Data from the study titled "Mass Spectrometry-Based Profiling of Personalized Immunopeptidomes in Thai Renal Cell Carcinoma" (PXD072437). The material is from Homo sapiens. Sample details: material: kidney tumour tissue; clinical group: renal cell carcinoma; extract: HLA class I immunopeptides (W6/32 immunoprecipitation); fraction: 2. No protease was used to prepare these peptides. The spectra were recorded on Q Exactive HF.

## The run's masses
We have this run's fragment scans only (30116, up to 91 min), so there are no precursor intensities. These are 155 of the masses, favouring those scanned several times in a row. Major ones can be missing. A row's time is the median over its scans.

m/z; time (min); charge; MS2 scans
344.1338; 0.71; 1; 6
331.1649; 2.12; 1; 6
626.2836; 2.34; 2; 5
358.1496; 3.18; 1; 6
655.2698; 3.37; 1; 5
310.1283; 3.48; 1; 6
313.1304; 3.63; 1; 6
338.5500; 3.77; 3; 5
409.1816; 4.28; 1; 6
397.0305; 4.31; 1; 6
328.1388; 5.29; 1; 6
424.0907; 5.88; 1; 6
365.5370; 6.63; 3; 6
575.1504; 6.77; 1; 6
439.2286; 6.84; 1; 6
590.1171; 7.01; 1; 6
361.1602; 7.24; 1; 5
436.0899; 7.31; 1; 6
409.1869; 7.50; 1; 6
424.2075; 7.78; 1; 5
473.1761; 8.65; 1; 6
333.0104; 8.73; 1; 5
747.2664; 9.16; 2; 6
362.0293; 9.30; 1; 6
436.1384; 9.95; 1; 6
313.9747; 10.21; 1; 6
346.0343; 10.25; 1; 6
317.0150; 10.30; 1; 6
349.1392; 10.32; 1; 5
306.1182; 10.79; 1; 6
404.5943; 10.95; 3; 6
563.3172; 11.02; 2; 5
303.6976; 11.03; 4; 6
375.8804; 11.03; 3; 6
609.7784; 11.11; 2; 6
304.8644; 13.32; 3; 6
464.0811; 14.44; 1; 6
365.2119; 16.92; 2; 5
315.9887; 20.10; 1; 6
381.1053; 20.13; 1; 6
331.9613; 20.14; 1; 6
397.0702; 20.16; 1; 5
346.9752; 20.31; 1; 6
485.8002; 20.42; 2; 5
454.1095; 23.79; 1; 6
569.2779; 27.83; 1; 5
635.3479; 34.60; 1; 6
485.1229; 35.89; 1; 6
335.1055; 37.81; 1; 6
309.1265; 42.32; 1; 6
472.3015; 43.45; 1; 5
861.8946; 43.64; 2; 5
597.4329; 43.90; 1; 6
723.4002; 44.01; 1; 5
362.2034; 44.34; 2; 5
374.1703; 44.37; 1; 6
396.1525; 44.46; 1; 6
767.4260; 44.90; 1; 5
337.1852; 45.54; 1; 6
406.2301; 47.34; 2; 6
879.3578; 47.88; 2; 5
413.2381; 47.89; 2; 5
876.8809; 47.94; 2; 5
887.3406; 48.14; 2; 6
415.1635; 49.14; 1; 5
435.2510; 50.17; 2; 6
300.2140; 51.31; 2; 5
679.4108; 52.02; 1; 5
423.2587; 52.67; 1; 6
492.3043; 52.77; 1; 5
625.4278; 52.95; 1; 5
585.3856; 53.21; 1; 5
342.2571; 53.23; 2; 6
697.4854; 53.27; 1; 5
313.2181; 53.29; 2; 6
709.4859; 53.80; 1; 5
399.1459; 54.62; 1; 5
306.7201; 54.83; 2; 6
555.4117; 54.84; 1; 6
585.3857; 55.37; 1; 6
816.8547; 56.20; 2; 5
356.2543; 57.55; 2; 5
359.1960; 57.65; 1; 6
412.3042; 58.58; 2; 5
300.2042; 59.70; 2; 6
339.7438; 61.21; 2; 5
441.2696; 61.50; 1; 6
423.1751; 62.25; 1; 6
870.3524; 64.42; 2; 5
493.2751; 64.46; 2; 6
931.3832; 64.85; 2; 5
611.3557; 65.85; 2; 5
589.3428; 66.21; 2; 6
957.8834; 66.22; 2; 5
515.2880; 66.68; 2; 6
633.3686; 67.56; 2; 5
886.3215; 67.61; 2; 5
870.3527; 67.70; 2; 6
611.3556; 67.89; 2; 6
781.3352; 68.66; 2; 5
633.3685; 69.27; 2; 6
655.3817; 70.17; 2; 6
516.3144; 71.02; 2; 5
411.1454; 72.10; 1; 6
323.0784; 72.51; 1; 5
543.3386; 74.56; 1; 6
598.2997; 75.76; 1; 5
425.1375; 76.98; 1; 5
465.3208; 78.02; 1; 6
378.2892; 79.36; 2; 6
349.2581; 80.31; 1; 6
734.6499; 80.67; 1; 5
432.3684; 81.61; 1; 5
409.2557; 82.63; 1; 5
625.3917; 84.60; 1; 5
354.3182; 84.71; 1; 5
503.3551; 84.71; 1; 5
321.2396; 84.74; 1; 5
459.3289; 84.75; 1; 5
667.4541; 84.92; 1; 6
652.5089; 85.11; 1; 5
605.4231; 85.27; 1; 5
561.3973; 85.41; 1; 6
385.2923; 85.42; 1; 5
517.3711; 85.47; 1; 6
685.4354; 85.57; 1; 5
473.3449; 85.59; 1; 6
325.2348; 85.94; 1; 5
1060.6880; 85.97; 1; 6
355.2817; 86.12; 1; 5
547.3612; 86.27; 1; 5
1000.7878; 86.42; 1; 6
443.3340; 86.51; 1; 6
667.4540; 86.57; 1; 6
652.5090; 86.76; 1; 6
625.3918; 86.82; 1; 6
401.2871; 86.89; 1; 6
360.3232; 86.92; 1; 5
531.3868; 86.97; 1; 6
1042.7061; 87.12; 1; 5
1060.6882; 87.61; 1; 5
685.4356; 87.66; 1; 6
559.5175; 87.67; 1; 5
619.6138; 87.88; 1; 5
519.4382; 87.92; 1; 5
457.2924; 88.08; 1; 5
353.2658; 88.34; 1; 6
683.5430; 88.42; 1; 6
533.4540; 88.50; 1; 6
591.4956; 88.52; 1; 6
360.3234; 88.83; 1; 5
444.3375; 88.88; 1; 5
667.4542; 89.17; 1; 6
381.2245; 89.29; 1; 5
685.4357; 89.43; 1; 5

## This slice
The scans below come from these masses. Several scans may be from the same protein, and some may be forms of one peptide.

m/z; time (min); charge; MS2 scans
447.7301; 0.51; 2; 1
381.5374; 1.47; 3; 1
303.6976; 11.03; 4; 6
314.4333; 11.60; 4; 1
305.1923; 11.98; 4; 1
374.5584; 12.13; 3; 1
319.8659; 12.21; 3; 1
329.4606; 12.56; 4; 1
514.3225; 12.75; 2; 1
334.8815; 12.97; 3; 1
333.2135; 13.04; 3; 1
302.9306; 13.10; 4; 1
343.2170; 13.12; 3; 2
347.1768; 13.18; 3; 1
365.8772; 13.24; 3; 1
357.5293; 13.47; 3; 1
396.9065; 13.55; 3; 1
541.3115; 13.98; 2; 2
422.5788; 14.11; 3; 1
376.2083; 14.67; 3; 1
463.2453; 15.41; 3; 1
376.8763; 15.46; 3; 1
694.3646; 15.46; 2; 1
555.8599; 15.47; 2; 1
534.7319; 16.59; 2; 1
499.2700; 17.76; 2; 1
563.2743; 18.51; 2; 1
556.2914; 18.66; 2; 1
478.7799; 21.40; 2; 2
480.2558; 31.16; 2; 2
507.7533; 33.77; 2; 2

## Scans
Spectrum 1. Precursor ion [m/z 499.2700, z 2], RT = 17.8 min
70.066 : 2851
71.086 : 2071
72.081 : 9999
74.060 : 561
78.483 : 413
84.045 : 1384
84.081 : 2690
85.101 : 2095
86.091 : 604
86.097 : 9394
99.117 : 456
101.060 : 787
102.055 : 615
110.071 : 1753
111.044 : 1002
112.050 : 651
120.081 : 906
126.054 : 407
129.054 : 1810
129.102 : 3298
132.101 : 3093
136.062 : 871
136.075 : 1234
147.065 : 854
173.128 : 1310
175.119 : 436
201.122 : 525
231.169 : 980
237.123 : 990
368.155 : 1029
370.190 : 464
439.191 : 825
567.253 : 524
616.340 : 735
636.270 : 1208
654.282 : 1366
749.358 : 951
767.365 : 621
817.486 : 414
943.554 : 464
Rank 1: TEHAQSLVL
Posterior probability: 99%
Protein: Dual E2 ubiquitin-conjugating enzyme/E3 ubiquitin-protein ligase BIRC6 (BIRC6, Q9NR09)
Assignments:
- imm. V, 72.081
- a1, 74.060
- imm. E-H2O, 84.045
- imm. L/I, 86.097
- imm. E, 102.055
- imm. H, 110.071
- y1, 132.101
- int SL-CO, 173.128
- int SL, 201.122
- y2, 231.169
- b3, 368.155
- b4, 439.191
- b5, 567.253
- b6-H2O, 636.270
- b6, 654.282
- b7-H2O, 749.358
- b7, 767.365

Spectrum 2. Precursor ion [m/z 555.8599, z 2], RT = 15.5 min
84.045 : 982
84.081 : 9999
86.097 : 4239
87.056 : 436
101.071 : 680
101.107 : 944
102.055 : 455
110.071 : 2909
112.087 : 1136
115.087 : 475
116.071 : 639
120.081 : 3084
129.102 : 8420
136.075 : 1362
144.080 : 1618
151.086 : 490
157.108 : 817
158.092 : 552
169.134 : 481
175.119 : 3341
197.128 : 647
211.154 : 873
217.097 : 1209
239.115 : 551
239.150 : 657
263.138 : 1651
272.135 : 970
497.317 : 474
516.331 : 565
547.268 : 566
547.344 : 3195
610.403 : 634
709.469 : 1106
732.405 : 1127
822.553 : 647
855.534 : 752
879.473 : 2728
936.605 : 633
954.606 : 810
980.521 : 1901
Rank 1: RVIQIVINR
Posterior probability: 99%
Protein: AP-2 complex subunit alpha-2 (AP2A2, O94973)
Assignments:
- imm. Q-NH3, 84.045
- imm. L/I, 86.097
- imm. N, 87.056
- imm. Q, 101.071
- imm. R-NH3, 112.087
- y1-H2O, 157.108
- y1-NH3, 158.092
- y1, 175.119
- b2-NH3, 239.150
- y2-NH3, 272.135
- b4, 497.317
- prec-NH3^2, 547.344
- b5, 610.403
- b6, 709.469
- b7, 822.553
- y7, 855.534
- y8, 954.606

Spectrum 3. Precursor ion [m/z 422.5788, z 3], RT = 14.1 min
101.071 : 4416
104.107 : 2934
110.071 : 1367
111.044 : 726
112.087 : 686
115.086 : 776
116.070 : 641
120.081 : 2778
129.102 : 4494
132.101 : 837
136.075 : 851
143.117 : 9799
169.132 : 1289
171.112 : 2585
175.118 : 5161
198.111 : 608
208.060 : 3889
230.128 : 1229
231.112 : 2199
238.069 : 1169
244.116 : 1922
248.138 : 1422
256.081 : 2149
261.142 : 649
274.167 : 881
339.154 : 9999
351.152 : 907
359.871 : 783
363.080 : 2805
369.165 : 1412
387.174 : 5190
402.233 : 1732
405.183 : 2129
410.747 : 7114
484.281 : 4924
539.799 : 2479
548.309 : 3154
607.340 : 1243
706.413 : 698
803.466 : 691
Rank 1: GLQFPVGRVHR
Posterior probability: 90%
Protein: Histone H2A type 1-B/E (H2AC4, P04908) (or a close relative)
Assignments:
- imm. Q, 101.071
- imm. H, 110.071
- imm. R-NH3, 112.087
- imm. F, 120.081
- a2, 143.117
- b2, 171.112
- y1, 175.118
- y7-NH3^2, 402.233
- y7^2, 410.747
- y8^2, 484.281
- y9-NH3^2, 539.799
- y9^2, 548.309
- y5-NH3, 607.340
- y6-NH3, 706.413
- y7-NH3, 803.466

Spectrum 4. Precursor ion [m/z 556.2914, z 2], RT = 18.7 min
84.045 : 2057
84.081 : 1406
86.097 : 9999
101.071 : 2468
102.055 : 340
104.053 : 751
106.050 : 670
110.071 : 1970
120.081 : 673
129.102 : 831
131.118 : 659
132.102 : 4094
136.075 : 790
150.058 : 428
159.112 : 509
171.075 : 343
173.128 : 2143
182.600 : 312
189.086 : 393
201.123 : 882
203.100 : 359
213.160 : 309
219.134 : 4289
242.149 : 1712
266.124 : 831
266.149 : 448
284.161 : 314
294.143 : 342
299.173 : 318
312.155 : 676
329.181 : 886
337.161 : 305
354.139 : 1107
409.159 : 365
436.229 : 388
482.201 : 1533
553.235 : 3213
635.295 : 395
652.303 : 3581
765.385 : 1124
Rank 1: SEHQAVLQSL
Posterior probability: 99%
Protein: Kinesin light chain 4 (KLC4, Q9NSK0)
Assignments:
- imm. E-H2O, 84.045
- imm. L/I, 86.097
- imm. Q, 101.071
- imm. E, 102.055
- imm. H, 110.071
- y1, 132.102
- a2, 189.086
- y2-H2O, 201.123
- int VL, 213.160
- y2, 219.134
- int LQ, 242.149
- int HQ, 266.124
- int QAV, 299.173
- y3-H2O, 329.181
- int HQA, 337.161
- b3, 354.139
- int HQAV, 436.229
- b4, 482.201
- b5, 553.235
- b6, 652.303
- b7, 765.385

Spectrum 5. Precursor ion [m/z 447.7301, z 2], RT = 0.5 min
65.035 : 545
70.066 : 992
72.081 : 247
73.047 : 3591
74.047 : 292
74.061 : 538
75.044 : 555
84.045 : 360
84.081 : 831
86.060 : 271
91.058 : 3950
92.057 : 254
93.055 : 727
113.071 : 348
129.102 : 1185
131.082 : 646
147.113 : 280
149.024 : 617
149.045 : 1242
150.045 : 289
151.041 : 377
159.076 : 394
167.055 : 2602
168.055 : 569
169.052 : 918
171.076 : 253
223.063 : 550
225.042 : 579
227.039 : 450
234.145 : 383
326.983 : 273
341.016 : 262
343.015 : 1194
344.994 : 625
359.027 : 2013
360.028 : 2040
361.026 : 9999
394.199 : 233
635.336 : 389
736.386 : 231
Rank 1: ASTSNTVSK
Posterior probability: 90%
Protein: Caveolae-associated protein 2 (CAVIN2, O95810)
Assignments:
- imm. V, 72.081
- imm. T, 74.061
- imm. K-NH3, 84.081
- y1-H2O, 129.102
- a2, 131.082
- y1, 147.113
- b2, 159.076
- y2, 234.145
- y6, 635.336
- y7, 736.386

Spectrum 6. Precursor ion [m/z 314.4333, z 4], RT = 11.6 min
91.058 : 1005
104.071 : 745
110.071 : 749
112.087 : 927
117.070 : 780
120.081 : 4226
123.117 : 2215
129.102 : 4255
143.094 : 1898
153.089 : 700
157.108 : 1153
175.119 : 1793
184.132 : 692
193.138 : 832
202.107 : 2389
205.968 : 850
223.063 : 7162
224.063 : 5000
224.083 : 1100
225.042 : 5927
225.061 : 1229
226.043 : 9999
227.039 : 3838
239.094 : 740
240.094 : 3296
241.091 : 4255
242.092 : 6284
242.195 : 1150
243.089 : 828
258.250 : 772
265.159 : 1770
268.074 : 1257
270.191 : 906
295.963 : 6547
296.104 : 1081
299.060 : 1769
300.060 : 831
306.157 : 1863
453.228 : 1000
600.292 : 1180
Rank 1: RLKEKFFMR
Posterior probability: 90%
Protein: Son of sevenless homolog 1 (SOS1, Q07889)
Assignments:
- imm. R-NH3, 112.087
- imm. F, 120.081
- y1-H2O, 157.108
- y1, 175.119
- a2, 242.195
- b2, 270.191
- y2, 306.157
- y3, 453.228
- y4, 600.292

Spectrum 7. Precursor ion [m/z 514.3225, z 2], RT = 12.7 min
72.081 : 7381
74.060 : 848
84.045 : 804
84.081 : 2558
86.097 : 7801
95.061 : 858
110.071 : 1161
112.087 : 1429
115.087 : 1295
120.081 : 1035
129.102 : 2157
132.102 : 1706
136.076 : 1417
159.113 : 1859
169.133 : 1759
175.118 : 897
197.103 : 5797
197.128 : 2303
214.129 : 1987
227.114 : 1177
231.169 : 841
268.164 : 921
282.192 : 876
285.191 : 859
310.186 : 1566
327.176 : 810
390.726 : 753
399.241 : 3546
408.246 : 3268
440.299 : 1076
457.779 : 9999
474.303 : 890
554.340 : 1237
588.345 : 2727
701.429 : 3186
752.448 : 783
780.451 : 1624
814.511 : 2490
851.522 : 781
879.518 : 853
Rank 1: GRIINSRVL
Posterior probability: 99%
Protein: ELAV-like protein 1 (ELAVL1, Q15717)
Assignments:
- imm. V, 72.081
- imm. L/I, 86.097
- imm. R-NH3, 112.087
- y1, 132.102
- b2-NH3, 197.103
- b2, 214.129
- y2, 231.169
- b3-NH3, 310.186
- b7-NH3^2, 390.726
- b7^2, 399.241
- b4, 440.299
- y4, 474.303
- b5, 554.340
- y5, 588.345
- y6, 701.429
- b7-NH3, 780.451
- y7, 814.511
- b8-NH3, 879.518

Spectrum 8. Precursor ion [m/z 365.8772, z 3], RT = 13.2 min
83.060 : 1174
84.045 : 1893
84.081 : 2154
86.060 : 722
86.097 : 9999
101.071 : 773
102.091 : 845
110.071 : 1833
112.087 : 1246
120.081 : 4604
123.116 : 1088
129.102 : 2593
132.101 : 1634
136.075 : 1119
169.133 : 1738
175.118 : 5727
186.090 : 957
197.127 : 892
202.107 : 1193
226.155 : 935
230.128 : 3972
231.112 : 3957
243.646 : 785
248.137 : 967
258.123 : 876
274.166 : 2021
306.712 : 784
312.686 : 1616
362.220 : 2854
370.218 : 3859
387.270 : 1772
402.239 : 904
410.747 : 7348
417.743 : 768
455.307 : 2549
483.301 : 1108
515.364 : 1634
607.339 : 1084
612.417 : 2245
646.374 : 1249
Rank 1: QFPVGRVHR
Posterior probability: 99%
Protein: Histone H2A type 1-B/E (H2AC4, P04908) (or a close relative)
Assignments:
- imm. Q-NH3, 84.045
- a1, 101.071
- imm. H, 110.071
- imm. R-NH3, 112.087
- imm. F, 120.081
- y1, 175.118
- a2, 248.137
- b2-H2O, 258.123
- y7^3, 274.166
- y5^2, 312.686
- y6^2, 362.220
- y7-NH3^2, 402.239
- y7^2, 410.747
- y5-NH3, 607.339
- int PVGRVH, 646.374

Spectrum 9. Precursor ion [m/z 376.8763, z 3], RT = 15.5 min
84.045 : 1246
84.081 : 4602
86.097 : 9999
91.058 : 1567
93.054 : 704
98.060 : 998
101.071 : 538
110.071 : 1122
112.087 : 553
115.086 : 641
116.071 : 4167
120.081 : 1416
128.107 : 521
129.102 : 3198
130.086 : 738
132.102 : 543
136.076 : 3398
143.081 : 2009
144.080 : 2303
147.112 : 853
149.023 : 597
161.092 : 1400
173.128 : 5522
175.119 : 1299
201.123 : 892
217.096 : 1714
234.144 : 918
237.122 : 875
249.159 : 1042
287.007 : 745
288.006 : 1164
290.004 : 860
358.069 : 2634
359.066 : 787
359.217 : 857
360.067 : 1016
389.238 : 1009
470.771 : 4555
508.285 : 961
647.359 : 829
Rank 1: STYIRLYGR
Posterior probability: 98%
Protein: Proteasome activator complex subunit 4 (PSME4, Q14997)
Assignments:
- imm. L/I, 86.097
- imm. R-NH3, 112.087
- imm. Y, 136.076
- a2, 161.092
- y1, 175.119
- y6^2, 389.238
- y7^2, 470.771
- y4, 508.285
- y5-NH3, 647.359

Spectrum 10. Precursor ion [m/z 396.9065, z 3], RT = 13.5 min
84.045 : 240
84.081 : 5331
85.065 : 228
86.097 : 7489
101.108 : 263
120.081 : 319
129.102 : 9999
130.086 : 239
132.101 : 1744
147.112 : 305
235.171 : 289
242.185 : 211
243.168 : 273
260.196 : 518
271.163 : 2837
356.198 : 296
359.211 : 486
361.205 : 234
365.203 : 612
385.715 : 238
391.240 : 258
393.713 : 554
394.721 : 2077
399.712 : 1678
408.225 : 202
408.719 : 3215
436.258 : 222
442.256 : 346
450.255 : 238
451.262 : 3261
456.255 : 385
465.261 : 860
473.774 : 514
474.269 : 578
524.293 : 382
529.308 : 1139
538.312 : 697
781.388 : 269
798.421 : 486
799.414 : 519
Rank 1: RRLDTSSLKL
Posterior probability: 99%
Protein: Rho guanine nucleotide exchange factor 12 (ARHGEF12, Q9NZN5)
Assignments:
- imm. K-NH3, 84.081
- imm. L/I, 86.097
- imm. K, 101.108
- y1, 132.101
- y2-H2O, 242.185
- y2-NH3, 243.168
- y2, 260.196
- b4^2, 271.163
- b6-H2O^2, 356.198
- b6^2, 365.203
- b7-H2O^2, 399.712
- b7^2, 408.719
- b8-H2O^2, 456.255
- b8^2, 465.261
- b4-NH3, 524.293
- b9^2, 529.308
- b7-H2O, 798.421

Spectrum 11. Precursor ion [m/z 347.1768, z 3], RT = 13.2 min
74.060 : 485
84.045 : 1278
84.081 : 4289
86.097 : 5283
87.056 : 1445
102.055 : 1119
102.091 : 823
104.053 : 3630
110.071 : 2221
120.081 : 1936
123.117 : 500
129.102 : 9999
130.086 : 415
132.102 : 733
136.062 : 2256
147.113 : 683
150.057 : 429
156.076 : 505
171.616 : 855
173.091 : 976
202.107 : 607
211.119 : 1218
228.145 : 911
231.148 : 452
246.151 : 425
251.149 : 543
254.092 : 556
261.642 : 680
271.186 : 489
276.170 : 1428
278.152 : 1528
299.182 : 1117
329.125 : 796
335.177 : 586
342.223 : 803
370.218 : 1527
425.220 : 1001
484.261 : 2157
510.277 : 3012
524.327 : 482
Rank 1: ARAANMFKM
Posterior probability: 99%
Protein: Alpha-soluble NSF attachment protein (NAPA, P54920)
Assignments:
- imm. K-NH3, 84.081
- imm. N, 87.056
- imm. M, 104.053
- imm. F, 120.081
- y1, 150.057
- b2-NH3, 211.119
- b2, 228.145
- a3, 271.186
- y2, 278.152
- b3, 299.182
- a4, 342.223
- b4, 370.218
- y3, 425.220
- b5, 484.261

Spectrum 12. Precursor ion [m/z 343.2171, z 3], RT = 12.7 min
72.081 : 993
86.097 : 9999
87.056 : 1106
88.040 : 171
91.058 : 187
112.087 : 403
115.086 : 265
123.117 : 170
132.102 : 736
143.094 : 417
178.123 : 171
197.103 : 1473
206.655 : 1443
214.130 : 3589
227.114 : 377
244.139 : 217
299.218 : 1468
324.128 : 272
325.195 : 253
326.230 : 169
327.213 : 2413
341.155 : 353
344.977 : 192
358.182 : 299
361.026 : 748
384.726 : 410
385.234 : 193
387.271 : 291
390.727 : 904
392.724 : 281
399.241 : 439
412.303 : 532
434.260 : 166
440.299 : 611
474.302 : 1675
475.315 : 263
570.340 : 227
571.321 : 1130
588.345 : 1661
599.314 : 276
The same neutral mass as scan 7, in a different charge state and at about the same time. The peaks in common include scan 7's b2, b4, b7^2, y1, y4 and y5.
Rank 1: GRIINSRVL
Posterior probability: 99%
Protein: ELAV-like protein 1 (ELAVL1, Q15717)
Assignments:
- imm. V, 72.081
- imm. L/I, 86.097
- imm. N, 87.056
- imm. R-NH3, 112.087
- y1, 132.102
- b2-NH3, 197.103
- b2, 214.130
- int SR, 244.139
- a3, 299.218
- b3, 327.213
- int NSR, 358.182
- y3, 387.271
- b7-NH3^2, 390.727
- b7^2, 399.241
- a4, 412.303
- b4, 440.299
- y4, 474.302
- y5-H2O, 570.340
- y5-NH3, 571.321
- y5, 588.345

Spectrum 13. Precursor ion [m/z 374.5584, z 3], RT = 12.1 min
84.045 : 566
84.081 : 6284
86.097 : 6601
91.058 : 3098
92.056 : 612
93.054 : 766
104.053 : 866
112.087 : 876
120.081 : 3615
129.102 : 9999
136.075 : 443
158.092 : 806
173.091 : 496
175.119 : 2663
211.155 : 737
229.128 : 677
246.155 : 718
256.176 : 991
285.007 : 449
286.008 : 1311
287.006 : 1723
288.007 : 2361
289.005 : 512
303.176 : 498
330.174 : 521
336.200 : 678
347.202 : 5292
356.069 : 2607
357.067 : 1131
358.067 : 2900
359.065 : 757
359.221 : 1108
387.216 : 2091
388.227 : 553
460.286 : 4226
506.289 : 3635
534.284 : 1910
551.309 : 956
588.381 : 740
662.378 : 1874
Rank 1: RVMFKITAR
Posterior probability: 99%
Protein: Sodium/potassium-transporting ATPase subunit beta-3 (ATP1B3, P54709)
Assignments:
- imm. K-NH3, 84.081
- imm. L/I, 86.097
- imm. M, 104.053
- imm. R-NH3, 112.087
- b2-NH3^2, 120.081
- y1-NH3, 158.092
- int TA, 173.091
- y1, 175.119
- y2-NH3, 229.128
- y2, 246.155
- b2, 256.176
- y3-NH3, 330.174
- y3, 347.202
- a3, 359.221
- b3, 387.216
- y4, 460.286
- a4, 506.289
- b4, 534.284
- y5, 588.381
- b5, 662.378

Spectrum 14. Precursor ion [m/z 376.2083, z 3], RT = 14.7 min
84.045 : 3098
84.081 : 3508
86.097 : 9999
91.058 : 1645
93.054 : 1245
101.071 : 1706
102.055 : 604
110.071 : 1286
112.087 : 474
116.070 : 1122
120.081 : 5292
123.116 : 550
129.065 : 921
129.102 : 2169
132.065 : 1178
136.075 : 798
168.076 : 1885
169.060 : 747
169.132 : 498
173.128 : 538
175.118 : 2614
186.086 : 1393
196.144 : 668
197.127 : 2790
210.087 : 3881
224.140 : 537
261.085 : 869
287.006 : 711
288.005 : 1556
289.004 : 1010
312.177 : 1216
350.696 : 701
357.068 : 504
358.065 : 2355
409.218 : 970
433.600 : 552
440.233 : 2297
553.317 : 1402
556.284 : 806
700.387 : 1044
Rank 1: QLGQFLQHR
Posterior probability: 98%
Protein: AP-2 complex subunit alpha-2 (AP2A2, O94973) (or a close relative)
Assignments:
- imm. Q-NH3, 84.045
- imm. L/I, 86.097
- a1, 101.071
- imm. H, 110.071
- imm. R-NH3, 112.087
- imm. F, 120.081
- y1, 175.118
- int GQ, 186.086
- b2-H2O, 224.140
- y2, 312.177
- y5^2, 350.696
- b4-H2O, 409.218
- y3, 440.233
- y4, 553.317
- b5-H2O, 556.284
- y5, 700.387

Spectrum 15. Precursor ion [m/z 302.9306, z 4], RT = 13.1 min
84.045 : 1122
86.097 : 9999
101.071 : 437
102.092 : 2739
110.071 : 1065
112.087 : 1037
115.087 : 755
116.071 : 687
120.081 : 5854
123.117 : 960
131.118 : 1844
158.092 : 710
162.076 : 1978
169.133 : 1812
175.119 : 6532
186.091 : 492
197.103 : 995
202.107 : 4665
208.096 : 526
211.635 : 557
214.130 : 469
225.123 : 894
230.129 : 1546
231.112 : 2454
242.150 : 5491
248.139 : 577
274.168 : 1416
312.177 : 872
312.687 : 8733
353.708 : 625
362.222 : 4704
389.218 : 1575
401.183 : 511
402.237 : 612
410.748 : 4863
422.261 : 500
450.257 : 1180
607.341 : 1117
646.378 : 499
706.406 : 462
Relative to scan 8, the neutral mass is about 113.08 Da heavier. Recurring here: that scan's y1, y5^2, y6^2, y7^2 and y7^3.
Rank 1: LQFPVGRVHR
Posterior probability: 99%
Protein: Histone H2A type 1-B/E (H2AC4, P04908) (or a close relative)
Assignments:
- imm. Q-NH3, 84.045
- imm. L/I, 86.097
- imm. Q, 101.071
- imm. H, 110.071
- imm. R-NH3, 112.087
- imm. F, 120.081
- y1-NH3, 158.092
- y1, 175.119
- int GR, 214.130
- b2-NH3, 225.123
- b2, 242.150
- y7^3, 274.168
- y2, 312.177
- y5^2, 312.687
- y6-NH3^2, 353.708
- y6^2, 362.222
- b3, 389.218
- y7-NH3^2, 402.237
- y7^2, 410.748
- int GRVH, 450.257
- y5-NH3, 607.341
- int PVGRVH, 646.378
- y6-NH3, 706.406

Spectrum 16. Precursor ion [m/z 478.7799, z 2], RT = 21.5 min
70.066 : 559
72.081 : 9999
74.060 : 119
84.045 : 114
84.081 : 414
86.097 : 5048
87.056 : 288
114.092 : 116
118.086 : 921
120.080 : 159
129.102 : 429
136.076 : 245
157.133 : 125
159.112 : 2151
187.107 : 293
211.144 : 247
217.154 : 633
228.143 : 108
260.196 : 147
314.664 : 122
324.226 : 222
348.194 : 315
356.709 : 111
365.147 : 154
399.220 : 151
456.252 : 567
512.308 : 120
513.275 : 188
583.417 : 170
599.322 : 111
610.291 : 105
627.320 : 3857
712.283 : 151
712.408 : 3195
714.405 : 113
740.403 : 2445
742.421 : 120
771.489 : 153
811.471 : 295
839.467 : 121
Rank 1: ARIDGNLVV
Posterior probability: 99%
Protein: NADH-cytochrome b5 reductase 3 (CYB5R3, P00387)
Assignments:
- imm. V, 72.081
- imm. L/I, 86.097
- imm. N, 87.056
- y1, 118.086
- y2, 217.154
- b2, 228.143
- b4, 456.252
- b5, 513.275
- a6, 599.322
- b6-NH3, 610.291
- b6, 627.320
- a7, 712.408
- b7, 740.403
- a8, 811.471
- b8, 839.467

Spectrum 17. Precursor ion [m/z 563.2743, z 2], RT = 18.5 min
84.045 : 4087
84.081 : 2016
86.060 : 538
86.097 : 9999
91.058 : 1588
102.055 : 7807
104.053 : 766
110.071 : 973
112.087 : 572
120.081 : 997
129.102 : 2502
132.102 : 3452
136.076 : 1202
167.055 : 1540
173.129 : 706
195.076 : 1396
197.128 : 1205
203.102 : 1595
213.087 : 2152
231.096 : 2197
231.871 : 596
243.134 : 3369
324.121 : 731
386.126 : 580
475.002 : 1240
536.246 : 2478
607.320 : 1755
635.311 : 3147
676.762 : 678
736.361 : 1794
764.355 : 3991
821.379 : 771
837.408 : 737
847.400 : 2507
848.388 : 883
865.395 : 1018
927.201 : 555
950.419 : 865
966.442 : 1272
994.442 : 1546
Rank 1: RESYVETEL
Posterior probability: 99%
Protein: Clathrin heavy chain 1 (CLTC, Q00610)
Assignments:
- imm. E-H2O, 84.045
- imm. L/I, 86.097
- imm. E, 102.055
- imm. R-NH3, 112.087
- y1, 132.102
- imm. Y, 136.076
- int ET-CO, 203.102
- int ET-H2O, 213.087
- int ET, 231.096
- y2-H2O, 243.134
- b4, 536.246
- a5, 607.320
- b5, 635.311
- a6, 736.361
- b6, 764.355
- a7, 837.408
- b7-H2O, 847.400
- b7-NH3, 848.388
- b7, 865.395
- a8, 966.442
- b8, 994.442

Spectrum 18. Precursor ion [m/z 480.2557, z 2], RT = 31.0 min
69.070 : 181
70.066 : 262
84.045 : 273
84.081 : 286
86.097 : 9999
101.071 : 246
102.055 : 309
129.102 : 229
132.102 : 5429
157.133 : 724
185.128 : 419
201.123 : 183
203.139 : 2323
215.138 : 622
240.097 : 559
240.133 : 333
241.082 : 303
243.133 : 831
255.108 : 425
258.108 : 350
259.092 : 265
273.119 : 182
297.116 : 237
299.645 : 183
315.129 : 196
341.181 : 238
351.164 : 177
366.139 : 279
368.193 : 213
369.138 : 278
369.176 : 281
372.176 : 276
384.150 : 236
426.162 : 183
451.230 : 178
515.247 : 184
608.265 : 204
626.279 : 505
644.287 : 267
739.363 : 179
Rank 1: LEEQGSIAL
Posterior probability: 99%
Protein: Spectrin alpha chain, non-erythrocytic 1 (SPTAN1, Q13813)
Assignments:
- imm. E-H2O, 84.045
- imm. L/I, 86.097
- imm. Q, 101.071
- imm. E, 102.055
- y1, 132.102
- y2-H2O, 185.128
- int SI, 201.123
- y2, 203.139
- a2, 215.138
- int EQ-H2O, 240.097
- int EE-H2O, 241.082
- b2, 243.133
- int QGS-H2O, 255.108
- int EQ, 258.108
- int EE, 259.092
- int QGS, 273.119
- int EQG-H2O, 297.116
- int EQG, 315.129
- b3, 372.176
- b6-H2O, 626.279
- b6, 644.287
- b7-H2O, 739.363

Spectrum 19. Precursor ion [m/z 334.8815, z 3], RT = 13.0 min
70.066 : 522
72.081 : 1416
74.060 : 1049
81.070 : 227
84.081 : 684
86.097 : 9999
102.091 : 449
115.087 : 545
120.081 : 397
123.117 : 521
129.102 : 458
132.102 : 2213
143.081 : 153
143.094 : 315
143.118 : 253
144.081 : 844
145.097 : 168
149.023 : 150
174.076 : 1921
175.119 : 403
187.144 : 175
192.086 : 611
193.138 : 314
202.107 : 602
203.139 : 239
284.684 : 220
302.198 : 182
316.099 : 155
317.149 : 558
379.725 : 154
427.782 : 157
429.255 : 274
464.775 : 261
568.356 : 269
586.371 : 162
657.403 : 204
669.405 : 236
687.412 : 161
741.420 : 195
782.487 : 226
Rank 1: KRISTITAL
Posterior probability: 70%
Runners-up: RKSTITALL (15%)
The evidence is split between these peptides.
Protein: Remodeling and spacing factor 1 (RSF1, Q96T23), if the peptide is right
Assignments under the best match:
- imm. T, 74.060
- imm. K-NH3, 84.081
- imm. L/I, 86.097
- y1, 132.102
- y2, 203.139
- b5-H2O^2, 284.684
- y8-NH3^2, 429.255
- b5-H2O, 568.356
- b5, 586.371
- b7-H2O, 782.487

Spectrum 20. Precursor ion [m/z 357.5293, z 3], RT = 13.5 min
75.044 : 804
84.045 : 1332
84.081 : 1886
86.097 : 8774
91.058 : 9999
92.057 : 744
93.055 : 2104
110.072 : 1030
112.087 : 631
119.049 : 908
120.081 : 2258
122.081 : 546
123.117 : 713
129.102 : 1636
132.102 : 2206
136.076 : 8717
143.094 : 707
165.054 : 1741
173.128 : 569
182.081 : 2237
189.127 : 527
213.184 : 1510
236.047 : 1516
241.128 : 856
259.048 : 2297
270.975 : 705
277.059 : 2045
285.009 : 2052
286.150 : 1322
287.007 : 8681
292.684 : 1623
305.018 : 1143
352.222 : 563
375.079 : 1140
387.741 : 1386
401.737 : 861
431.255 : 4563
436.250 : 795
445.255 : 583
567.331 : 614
Rank 1: TRLGRFASY
Posterior probability: 90%
Protein: Rho GTPase-activating protein 35 (ARHGAP35, Q9NRY4)
Assignments:
- imm. L/I, 86.097
- imm. R-NH3, 112.087
- imm. F, 120.081
- imm. Y, 136.076
- y1, 182.081
- b2-NH3, 241.128
- b5^2, 292.684
- b7^2, 401.737
- b8-H2O^2, 436.250
- b8^2, 445.255
- b5-NH3, 567.331

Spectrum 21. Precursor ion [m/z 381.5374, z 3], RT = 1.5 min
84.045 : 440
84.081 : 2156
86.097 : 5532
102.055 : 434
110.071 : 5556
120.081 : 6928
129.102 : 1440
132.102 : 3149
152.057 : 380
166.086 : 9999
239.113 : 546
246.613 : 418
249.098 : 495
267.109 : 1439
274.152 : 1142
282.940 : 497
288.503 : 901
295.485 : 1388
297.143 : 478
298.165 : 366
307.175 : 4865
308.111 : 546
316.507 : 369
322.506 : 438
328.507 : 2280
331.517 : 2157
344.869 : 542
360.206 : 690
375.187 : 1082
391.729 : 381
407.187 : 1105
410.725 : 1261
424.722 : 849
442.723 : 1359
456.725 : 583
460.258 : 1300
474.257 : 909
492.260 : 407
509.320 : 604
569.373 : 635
Rank 1: HEDKM(+15.99)RVVL
Posterior probability: 95%
Protein: EH domain-containing protein 3 (EHD3, Q9NZN3)
Assignments:
- imm. E-H2O, 84.045
- imm. K-NH3, 84.081
- imm. L/I, 86.097
- imm. E, 102.055
- imm. H, 110.071
- y1, 132.102
- a2, 239.113
- b4-H2O^2, 246.613
- b2-H2O, 249.098
- b2, 267.109
- prec-CH4SO^3, 360.206
- b6^2, 407.187
- b7^2, 456.725
- y5-CH4SO, 569.373

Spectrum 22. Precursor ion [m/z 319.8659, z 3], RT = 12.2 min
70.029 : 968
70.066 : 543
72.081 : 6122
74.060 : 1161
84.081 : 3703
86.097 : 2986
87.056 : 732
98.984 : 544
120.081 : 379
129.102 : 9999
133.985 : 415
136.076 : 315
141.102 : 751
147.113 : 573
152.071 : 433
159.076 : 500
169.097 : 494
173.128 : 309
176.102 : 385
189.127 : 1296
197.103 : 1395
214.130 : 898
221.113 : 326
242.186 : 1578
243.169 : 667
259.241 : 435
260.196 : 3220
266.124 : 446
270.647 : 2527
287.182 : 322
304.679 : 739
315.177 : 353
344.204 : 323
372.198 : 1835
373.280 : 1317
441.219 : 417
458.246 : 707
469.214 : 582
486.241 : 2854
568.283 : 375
Rank 1: GRTGNVLKL
Posterior probability: 98%
Protein: Cytoplasmic dynein 1 heavy chain 1 (DYNC1H1, Q14204)
Assignments:
- imm. V, 72.081
- imm. T, 74.060
- imm. K-NH3, 84.081
- imm. L/I, 86.097
- imm. N, 87.056
- int TG, 159.076
- b2-NH3, 197.103
- b2, 214.130
- y2-H2O, 242.186
- y2-NH3, 243.169
- y2, 260.196
- a3, 287.182
- b3, 315.177
- a4, 344.204
- b4, 372.198
- y3, 373.280
- a5, 458.246
- b5-NH3, 469.214
- b5, 486.241
- b6-NH3, 568.283

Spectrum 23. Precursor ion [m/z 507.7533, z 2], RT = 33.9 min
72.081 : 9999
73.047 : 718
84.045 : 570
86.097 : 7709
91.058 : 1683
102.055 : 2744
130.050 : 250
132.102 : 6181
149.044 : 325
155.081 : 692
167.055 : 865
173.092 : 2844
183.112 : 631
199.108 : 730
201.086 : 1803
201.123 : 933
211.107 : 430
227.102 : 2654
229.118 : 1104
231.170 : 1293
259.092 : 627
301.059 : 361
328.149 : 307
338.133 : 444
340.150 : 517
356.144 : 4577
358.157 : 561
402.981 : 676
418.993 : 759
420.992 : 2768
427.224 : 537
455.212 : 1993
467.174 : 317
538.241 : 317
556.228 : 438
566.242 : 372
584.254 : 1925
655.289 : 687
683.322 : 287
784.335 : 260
Rank 1: EEPVEEAVI
Posterior probability: 95%
Protein: Amphiphysin (AMPH, P49418)
Assignments:
- imm. V, 72.081
- imm. E-H2O, 84.045
- imm. L/I, 86.097
- a1, 102.055
- y1, 132.102
- int EA-CO, 173.092
- int EP-CO, 199.108
- int EA, 201.086
- int VE-CO, 201.123
- int VE-H2O, 211.107
- int EP, 227.102
- int VE, 229.118
- y2, 231.170
- b2, 259.092
- a3, 328.149
- b3-H2O, 338.133
- int VEE-H2O, 340.150
- b3, 356.144
- int VEE, 358.157
- b4, 455.212
- b5-H2O, 566.242
- b5, 584.254
- b7, 784.335

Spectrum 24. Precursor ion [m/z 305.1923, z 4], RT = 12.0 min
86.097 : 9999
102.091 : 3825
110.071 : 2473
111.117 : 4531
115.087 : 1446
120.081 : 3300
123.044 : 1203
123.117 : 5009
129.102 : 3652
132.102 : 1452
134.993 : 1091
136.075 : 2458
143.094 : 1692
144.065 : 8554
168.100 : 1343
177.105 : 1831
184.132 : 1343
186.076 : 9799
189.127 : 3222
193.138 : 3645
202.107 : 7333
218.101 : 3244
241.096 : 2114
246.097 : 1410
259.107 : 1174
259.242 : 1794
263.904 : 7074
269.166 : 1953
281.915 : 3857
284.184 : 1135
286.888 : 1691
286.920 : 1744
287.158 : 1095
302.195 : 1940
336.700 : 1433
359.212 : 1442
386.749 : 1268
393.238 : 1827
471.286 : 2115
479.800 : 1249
Rank 1: QRLRYIKQL
Posterior probability: 90%
Protein: Deoxynucleoside triphosphate triphosphohydrolase SAMHD1 (SAMHD1, Q9Y3Z3)
Assignments:
- imm. L/I, 86.097
- y1, 132.102
- imm. Y, 136.075
- b4-NH3^2, 269.166
- b5^2, 359.212
- b7-NH3^2, 471.286
- b7^2, 479.800

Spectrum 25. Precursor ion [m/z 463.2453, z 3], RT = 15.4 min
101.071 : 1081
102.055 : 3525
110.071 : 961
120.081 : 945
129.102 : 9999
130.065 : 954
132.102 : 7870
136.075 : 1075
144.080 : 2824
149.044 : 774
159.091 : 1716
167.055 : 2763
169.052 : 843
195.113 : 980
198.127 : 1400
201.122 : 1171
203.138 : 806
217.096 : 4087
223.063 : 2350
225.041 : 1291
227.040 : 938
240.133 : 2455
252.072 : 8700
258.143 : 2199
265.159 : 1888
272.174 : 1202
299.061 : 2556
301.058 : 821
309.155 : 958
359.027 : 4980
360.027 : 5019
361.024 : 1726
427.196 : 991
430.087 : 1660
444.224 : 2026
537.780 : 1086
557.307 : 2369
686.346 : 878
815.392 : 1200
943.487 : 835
Rank 1: KEWIEEKNQAL
Posterior probability: 99%
Protein: Spectrin alpha chain, non-erythrocytic 1 (SPTAN1, Q13813)
Assignments:
- imm. Q, 101.071
- imm. E, 102.055
- y1, 132.102
- imm. W, 159.091
- y2, 203.138
- b2-H2O, 240.133
- b2, 258.143
- b3-NH3, 427.196
- b3, 444.224
- b4, 557.307
- b5, 686.346
- b6, 815.392
- b7, 943.487

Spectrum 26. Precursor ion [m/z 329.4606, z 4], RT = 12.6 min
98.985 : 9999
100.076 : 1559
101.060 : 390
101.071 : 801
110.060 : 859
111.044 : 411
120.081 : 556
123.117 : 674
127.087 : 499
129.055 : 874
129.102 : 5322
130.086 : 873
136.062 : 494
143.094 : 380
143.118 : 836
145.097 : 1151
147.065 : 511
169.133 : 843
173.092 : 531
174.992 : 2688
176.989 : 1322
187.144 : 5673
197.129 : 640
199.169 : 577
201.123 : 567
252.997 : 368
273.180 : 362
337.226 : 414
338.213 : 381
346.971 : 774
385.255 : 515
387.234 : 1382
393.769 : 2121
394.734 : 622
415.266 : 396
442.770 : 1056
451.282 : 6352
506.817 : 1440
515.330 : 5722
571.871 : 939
Rank 1: ATLKDITRRLK
Posterior probability: 99%
Protein: ATP synthase F(1) complex subunit gamma, mitochondrial (ATP5F1C, P36542)
Assignments:
- y1-H2O, 129.102
- y1-NH3, 130.086
- a2, 145.097
- b2, 173.092
- y5^2, 337.226
- y6-NH3^2, 385.255
- y6^2, 393.769
- y10^3, 415.266
- y7-NH3^2, 442.770
- y7^2, 451.282
- y8-NH3^2, 506.817
- y8^2, 515.330
- y9^2, 571.871

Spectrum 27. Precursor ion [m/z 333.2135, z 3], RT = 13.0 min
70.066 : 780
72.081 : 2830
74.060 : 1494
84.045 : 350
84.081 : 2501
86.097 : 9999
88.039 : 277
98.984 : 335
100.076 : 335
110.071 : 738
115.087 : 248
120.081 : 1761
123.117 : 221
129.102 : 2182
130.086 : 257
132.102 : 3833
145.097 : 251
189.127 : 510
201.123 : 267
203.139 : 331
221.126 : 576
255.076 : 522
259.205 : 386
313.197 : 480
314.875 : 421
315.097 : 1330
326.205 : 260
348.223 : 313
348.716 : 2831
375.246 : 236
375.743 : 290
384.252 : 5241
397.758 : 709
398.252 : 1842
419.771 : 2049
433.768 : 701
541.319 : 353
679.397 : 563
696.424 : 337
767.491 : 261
Rank 1: QRRLAAVAL
Posterior probability: 99%
Protein: Ras GTPase-activating-like protein IQGAP1 (IQGAP1, P46940)
Assignments:
- imm. V, 72.081
- imm. Q-NH3, 84.045
- imm. L/I, 86.097
- y1, 132.102
- y2, 203.139
- b5^2, 313.197
- b6^2, 348.716
- b7^2, 398.252
- b8^2, 433.768
- b6-NH3, 679.397
- b6, 696.424

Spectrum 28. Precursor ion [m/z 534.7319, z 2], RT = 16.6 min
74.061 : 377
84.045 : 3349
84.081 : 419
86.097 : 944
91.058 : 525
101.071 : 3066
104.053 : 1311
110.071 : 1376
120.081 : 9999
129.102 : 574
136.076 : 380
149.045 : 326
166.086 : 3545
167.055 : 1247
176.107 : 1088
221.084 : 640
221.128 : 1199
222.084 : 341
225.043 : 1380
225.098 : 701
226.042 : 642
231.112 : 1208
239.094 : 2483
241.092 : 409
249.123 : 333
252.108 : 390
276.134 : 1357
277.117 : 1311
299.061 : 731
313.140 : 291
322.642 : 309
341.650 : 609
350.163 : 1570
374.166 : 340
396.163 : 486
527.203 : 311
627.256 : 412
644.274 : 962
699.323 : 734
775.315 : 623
Rank 1: FTSHNGMQF
Posterior probability: 95%
Protein: Fibrinogen gamma chain (FGG, P02679)
Assignments:
- imm. T, 74.061
- imm. Q-NH3, 84.045
- imm. Q, 101.071
- imm. M, 104.053
- imm. H, 110.071
- imm. F, 120.081
- y1, 166.086
- a2, 221.128
- int SH, 225.098
- b2-H2O, 231.112
- b2, 249.123
- int HN, 252.108
- y2-H2O, 276.134
- y2-NH3, 277.117
- b6^2, 322.642
- int SHNG, 396.163
- b6-NH3, 627.256
- b6, 644.274
- b7, 775.315

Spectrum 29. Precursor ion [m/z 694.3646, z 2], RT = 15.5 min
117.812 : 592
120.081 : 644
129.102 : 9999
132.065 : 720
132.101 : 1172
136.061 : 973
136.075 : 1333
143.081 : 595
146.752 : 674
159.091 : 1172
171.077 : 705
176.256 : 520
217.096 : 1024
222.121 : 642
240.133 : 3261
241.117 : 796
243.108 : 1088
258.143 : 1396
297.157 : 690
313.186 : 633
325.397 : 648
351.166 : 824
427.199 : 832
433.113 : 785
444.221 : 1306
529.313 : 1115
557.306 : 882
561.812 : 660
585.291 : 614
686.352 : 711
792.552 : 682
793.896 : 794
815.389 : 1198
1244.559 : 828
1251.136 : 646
The same neutral mass as scan 25, in a different charge state and at about the same time. The peaks in common include scan 25's b2, b3, b4, b5, b6 and y1.
Rank 1: KEWIEEKNQAL
Posterior probability: 99%
Protein: Spectrin alpha chain, non-erythrocytic 1 (SPTAN1, Q13813)
Assignments:
- y1, 132.101
- imm. W, 159.091
- b2-H2O, 240.133
- b2-NH3, 241.117
- b2, 258.143
- y3-H2O, 313.186
- b3-NH3, 427.199
- b3, 444.221
- a4, 529.313
- b4, 557.306
- b5, 686.352
- b6, 815.389

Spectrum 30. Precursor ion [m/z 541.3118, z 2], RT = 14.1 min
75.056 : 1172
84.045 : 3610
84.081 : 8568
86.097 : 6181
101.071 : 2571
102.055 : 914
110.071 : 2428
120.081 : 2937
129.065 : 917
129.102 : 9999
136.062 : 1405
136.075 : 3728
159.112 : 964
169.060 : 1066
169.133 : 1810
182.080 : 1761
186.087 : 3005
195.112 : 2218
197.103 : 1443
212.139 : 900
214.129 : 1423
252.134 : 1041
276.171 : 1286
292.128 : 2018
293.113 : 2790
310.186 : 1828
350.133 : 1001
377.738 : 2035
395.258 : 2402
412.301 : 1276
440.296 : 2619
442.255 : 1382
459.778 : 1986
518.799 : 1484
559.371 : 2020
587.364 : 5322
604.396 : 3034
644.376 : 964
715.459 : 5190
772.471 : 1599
Rank 1: GRLIFKGQY
Posterior probability: 99%
Protein: Histone-lysine N-methyltransferase SETD7 (SETD7, Q8WTS6)
Assignments:
- imm. Q-NH3, 84.045
- imm. K-NH3, 84.081
- imm. L/I, 86.097
- imm. Q, 101.071
- imm. F, 120.081
- imm. Y, 136.075
- y1, 182.080
- int GQ, 186.087
- b2-NH3, 197.103
- b4-NH3^2, 212.139
- b2, 214.129
- int FK, 276.171
- y2-H2O, 292.128
- y2-NH3, 293.113
- b3-NH3, 310.186
- y3-NH3, 350.133
- b7-H2O^2, 377.738
- a4, 412.301
- b4, 440.296
- b8-NH3^2, 442.255
- a5, 559.371
- b5, 587.364
- b6, 715.459

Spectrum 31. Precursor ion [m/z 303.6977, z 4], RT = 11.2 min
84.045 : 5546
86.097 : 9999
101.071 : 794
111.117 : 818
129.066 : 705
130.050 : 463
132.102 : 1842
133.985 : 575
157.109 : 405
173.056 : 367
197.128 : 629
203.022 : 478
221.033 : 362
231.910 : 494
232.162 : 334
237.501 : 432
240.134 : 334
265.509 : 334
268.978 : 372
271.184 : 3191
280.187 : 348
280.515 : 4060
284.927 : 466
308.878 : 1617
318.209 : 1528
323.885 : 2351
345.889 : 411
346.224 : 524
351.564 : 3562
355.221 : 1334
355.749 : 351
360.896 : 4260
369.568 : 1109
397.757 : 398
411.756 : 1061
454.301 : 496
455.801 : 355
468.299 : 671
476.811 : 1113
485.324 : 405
Rank 1: RRKLRELQL
Posterior probability: 45%
Runners-up: RRKIRELQL (45%)
The sequence fits with Ile and with Leu.
Protein: Protein BEX3 (BEX3, Q00994) (or a close relative)
Assignments under the best match:
- imm. E-H2O, 84.045
- imm. L/I, 86.097
- imm. Q, 101.071
- y1, 132.102
- b2^2, 157.109
- b5^3, 237.501
- b6^3, 280.515
- b7^3, 318.209
- b5^2, 355.749
- b8^3, 360.896
- b6-NH3^2, 411.756
- b7-NH3^2, 468.299
- b7^2, 476.811

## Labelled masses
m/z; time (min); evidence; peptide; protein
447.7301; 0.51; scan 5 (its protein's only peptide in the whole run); ASTSNTVSK; CAVIN2 (rests on one peptide)
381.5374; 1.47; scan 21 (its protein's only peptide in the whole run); HEDKM(+15.99)RVVL; EHD3 (rests on one peptide)
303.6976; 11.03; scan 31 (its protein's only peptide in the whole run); RRKLRELQL (I or L uncertain); BEX3 (or a close relative) (rests on one peptide)
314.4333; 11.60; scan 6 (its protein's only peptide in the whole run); RLKEKFFMR; SOS1 (rests on one peptide)
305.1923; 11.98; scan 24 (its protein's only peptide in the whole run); QRLRYIKQL; SAMHD1 (rests on one peptide)
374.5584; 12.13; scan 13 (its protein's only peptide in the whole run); RVMFKITAR; ATP1B3 (rests on one peptide)
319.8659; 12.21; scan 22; GRTGNVLKL; DYNC1H1
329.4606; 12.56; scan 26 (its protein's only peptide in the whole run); ATLKDITRRLK; ATP5F1C (rests on one peptide)
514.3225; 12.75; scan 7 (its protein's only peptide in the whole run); GRIINSRVL; ELAVL1 (rests on one peptide)
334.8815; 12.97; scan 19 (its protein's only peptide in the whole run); KRISTITAL (uncertain); RSF1, if the peptide is right (rests on one peptide)
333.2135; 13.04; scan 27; QRRLAAVAL; IQGAP1
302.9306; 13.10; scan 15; LQFPVGRVHR; H2AC4 (or a close relative)
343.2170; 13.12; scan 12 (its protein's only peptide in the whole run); GRIINSRVL; ELAVL1 (rests on one peptide)
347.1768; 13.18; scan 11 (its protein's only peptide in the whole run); ARAANMFKM; NAPA (rests on one peptide)
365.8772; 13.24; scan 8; QFPVGRVHR; H2AC4 (or a close relative)
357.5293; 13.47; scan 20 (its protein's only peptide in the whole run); TRLGRFASY; ARHGAP35 (rests on one peptide)
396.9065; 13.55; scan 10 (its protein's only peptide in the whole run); RRLDTSSLKL; ARHGEF12 (rests on one peptide)
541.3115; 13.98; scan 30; GRLIFKGQY; SETD7
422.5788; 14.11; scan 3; GLQFPVGRVHR; H2AC4 (or a close relative)
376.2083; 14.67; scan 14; QLGQFLQHR; AP2A2 (or a close relative)
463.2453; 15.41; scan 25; KEWIEEKNQAL; SPTAN1
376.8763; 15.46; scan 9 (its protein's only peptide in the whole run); STYIRLYGR; PSME4 (rests on one peptide)
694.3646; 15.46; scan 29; KEWIEEKNQAL; SPTAN1
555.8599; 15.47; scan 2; RVIQIVINR; AP2A2
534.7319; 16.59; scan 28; FTSHNGMQF; FGG
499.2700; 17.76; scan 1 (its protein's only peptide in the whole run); TEHAQSLVL; BIRC6 (rests on one peptide)
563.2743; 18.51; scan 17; RESYVETEL; CLTC
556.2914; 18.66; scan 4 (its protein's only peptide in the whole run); SEHQAVLQSL; KLC4 (rests on one peptide)
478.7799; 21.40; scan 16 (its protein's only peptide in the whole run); ARIDGNLVV; CYB5R3 (rests on one peptide)
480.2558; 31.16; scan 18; LEEQGSIAL; SPTAN1
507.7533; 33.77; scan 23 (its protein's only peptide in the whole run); EEPVEEAVI; AMPH (rests on one peptide)

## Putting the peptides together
- Scans 2 and 14: 2 peptides of AP-2 complex subunit alpha-2 (AP2A2, O94973). These scans cover residues 332-340 and 463-471 of its 939 residues. 1 of the peptides could also come from a close relative.
- Scans 3, 8 and 15: 3 peptides of Histone H2A type 1-B/E (H2AC4, P04908). These scans cover residues 23-33 of its 130 residues. Each could also come from a close relative.
- Scans 18, 25 and 29: 2 peptides of Spectrin alpha chain, non-erythrocytic 1 (SPTAN1, Q13813). These scans cover residues 1036-1044 and 1246-1256 of its 2472 residues.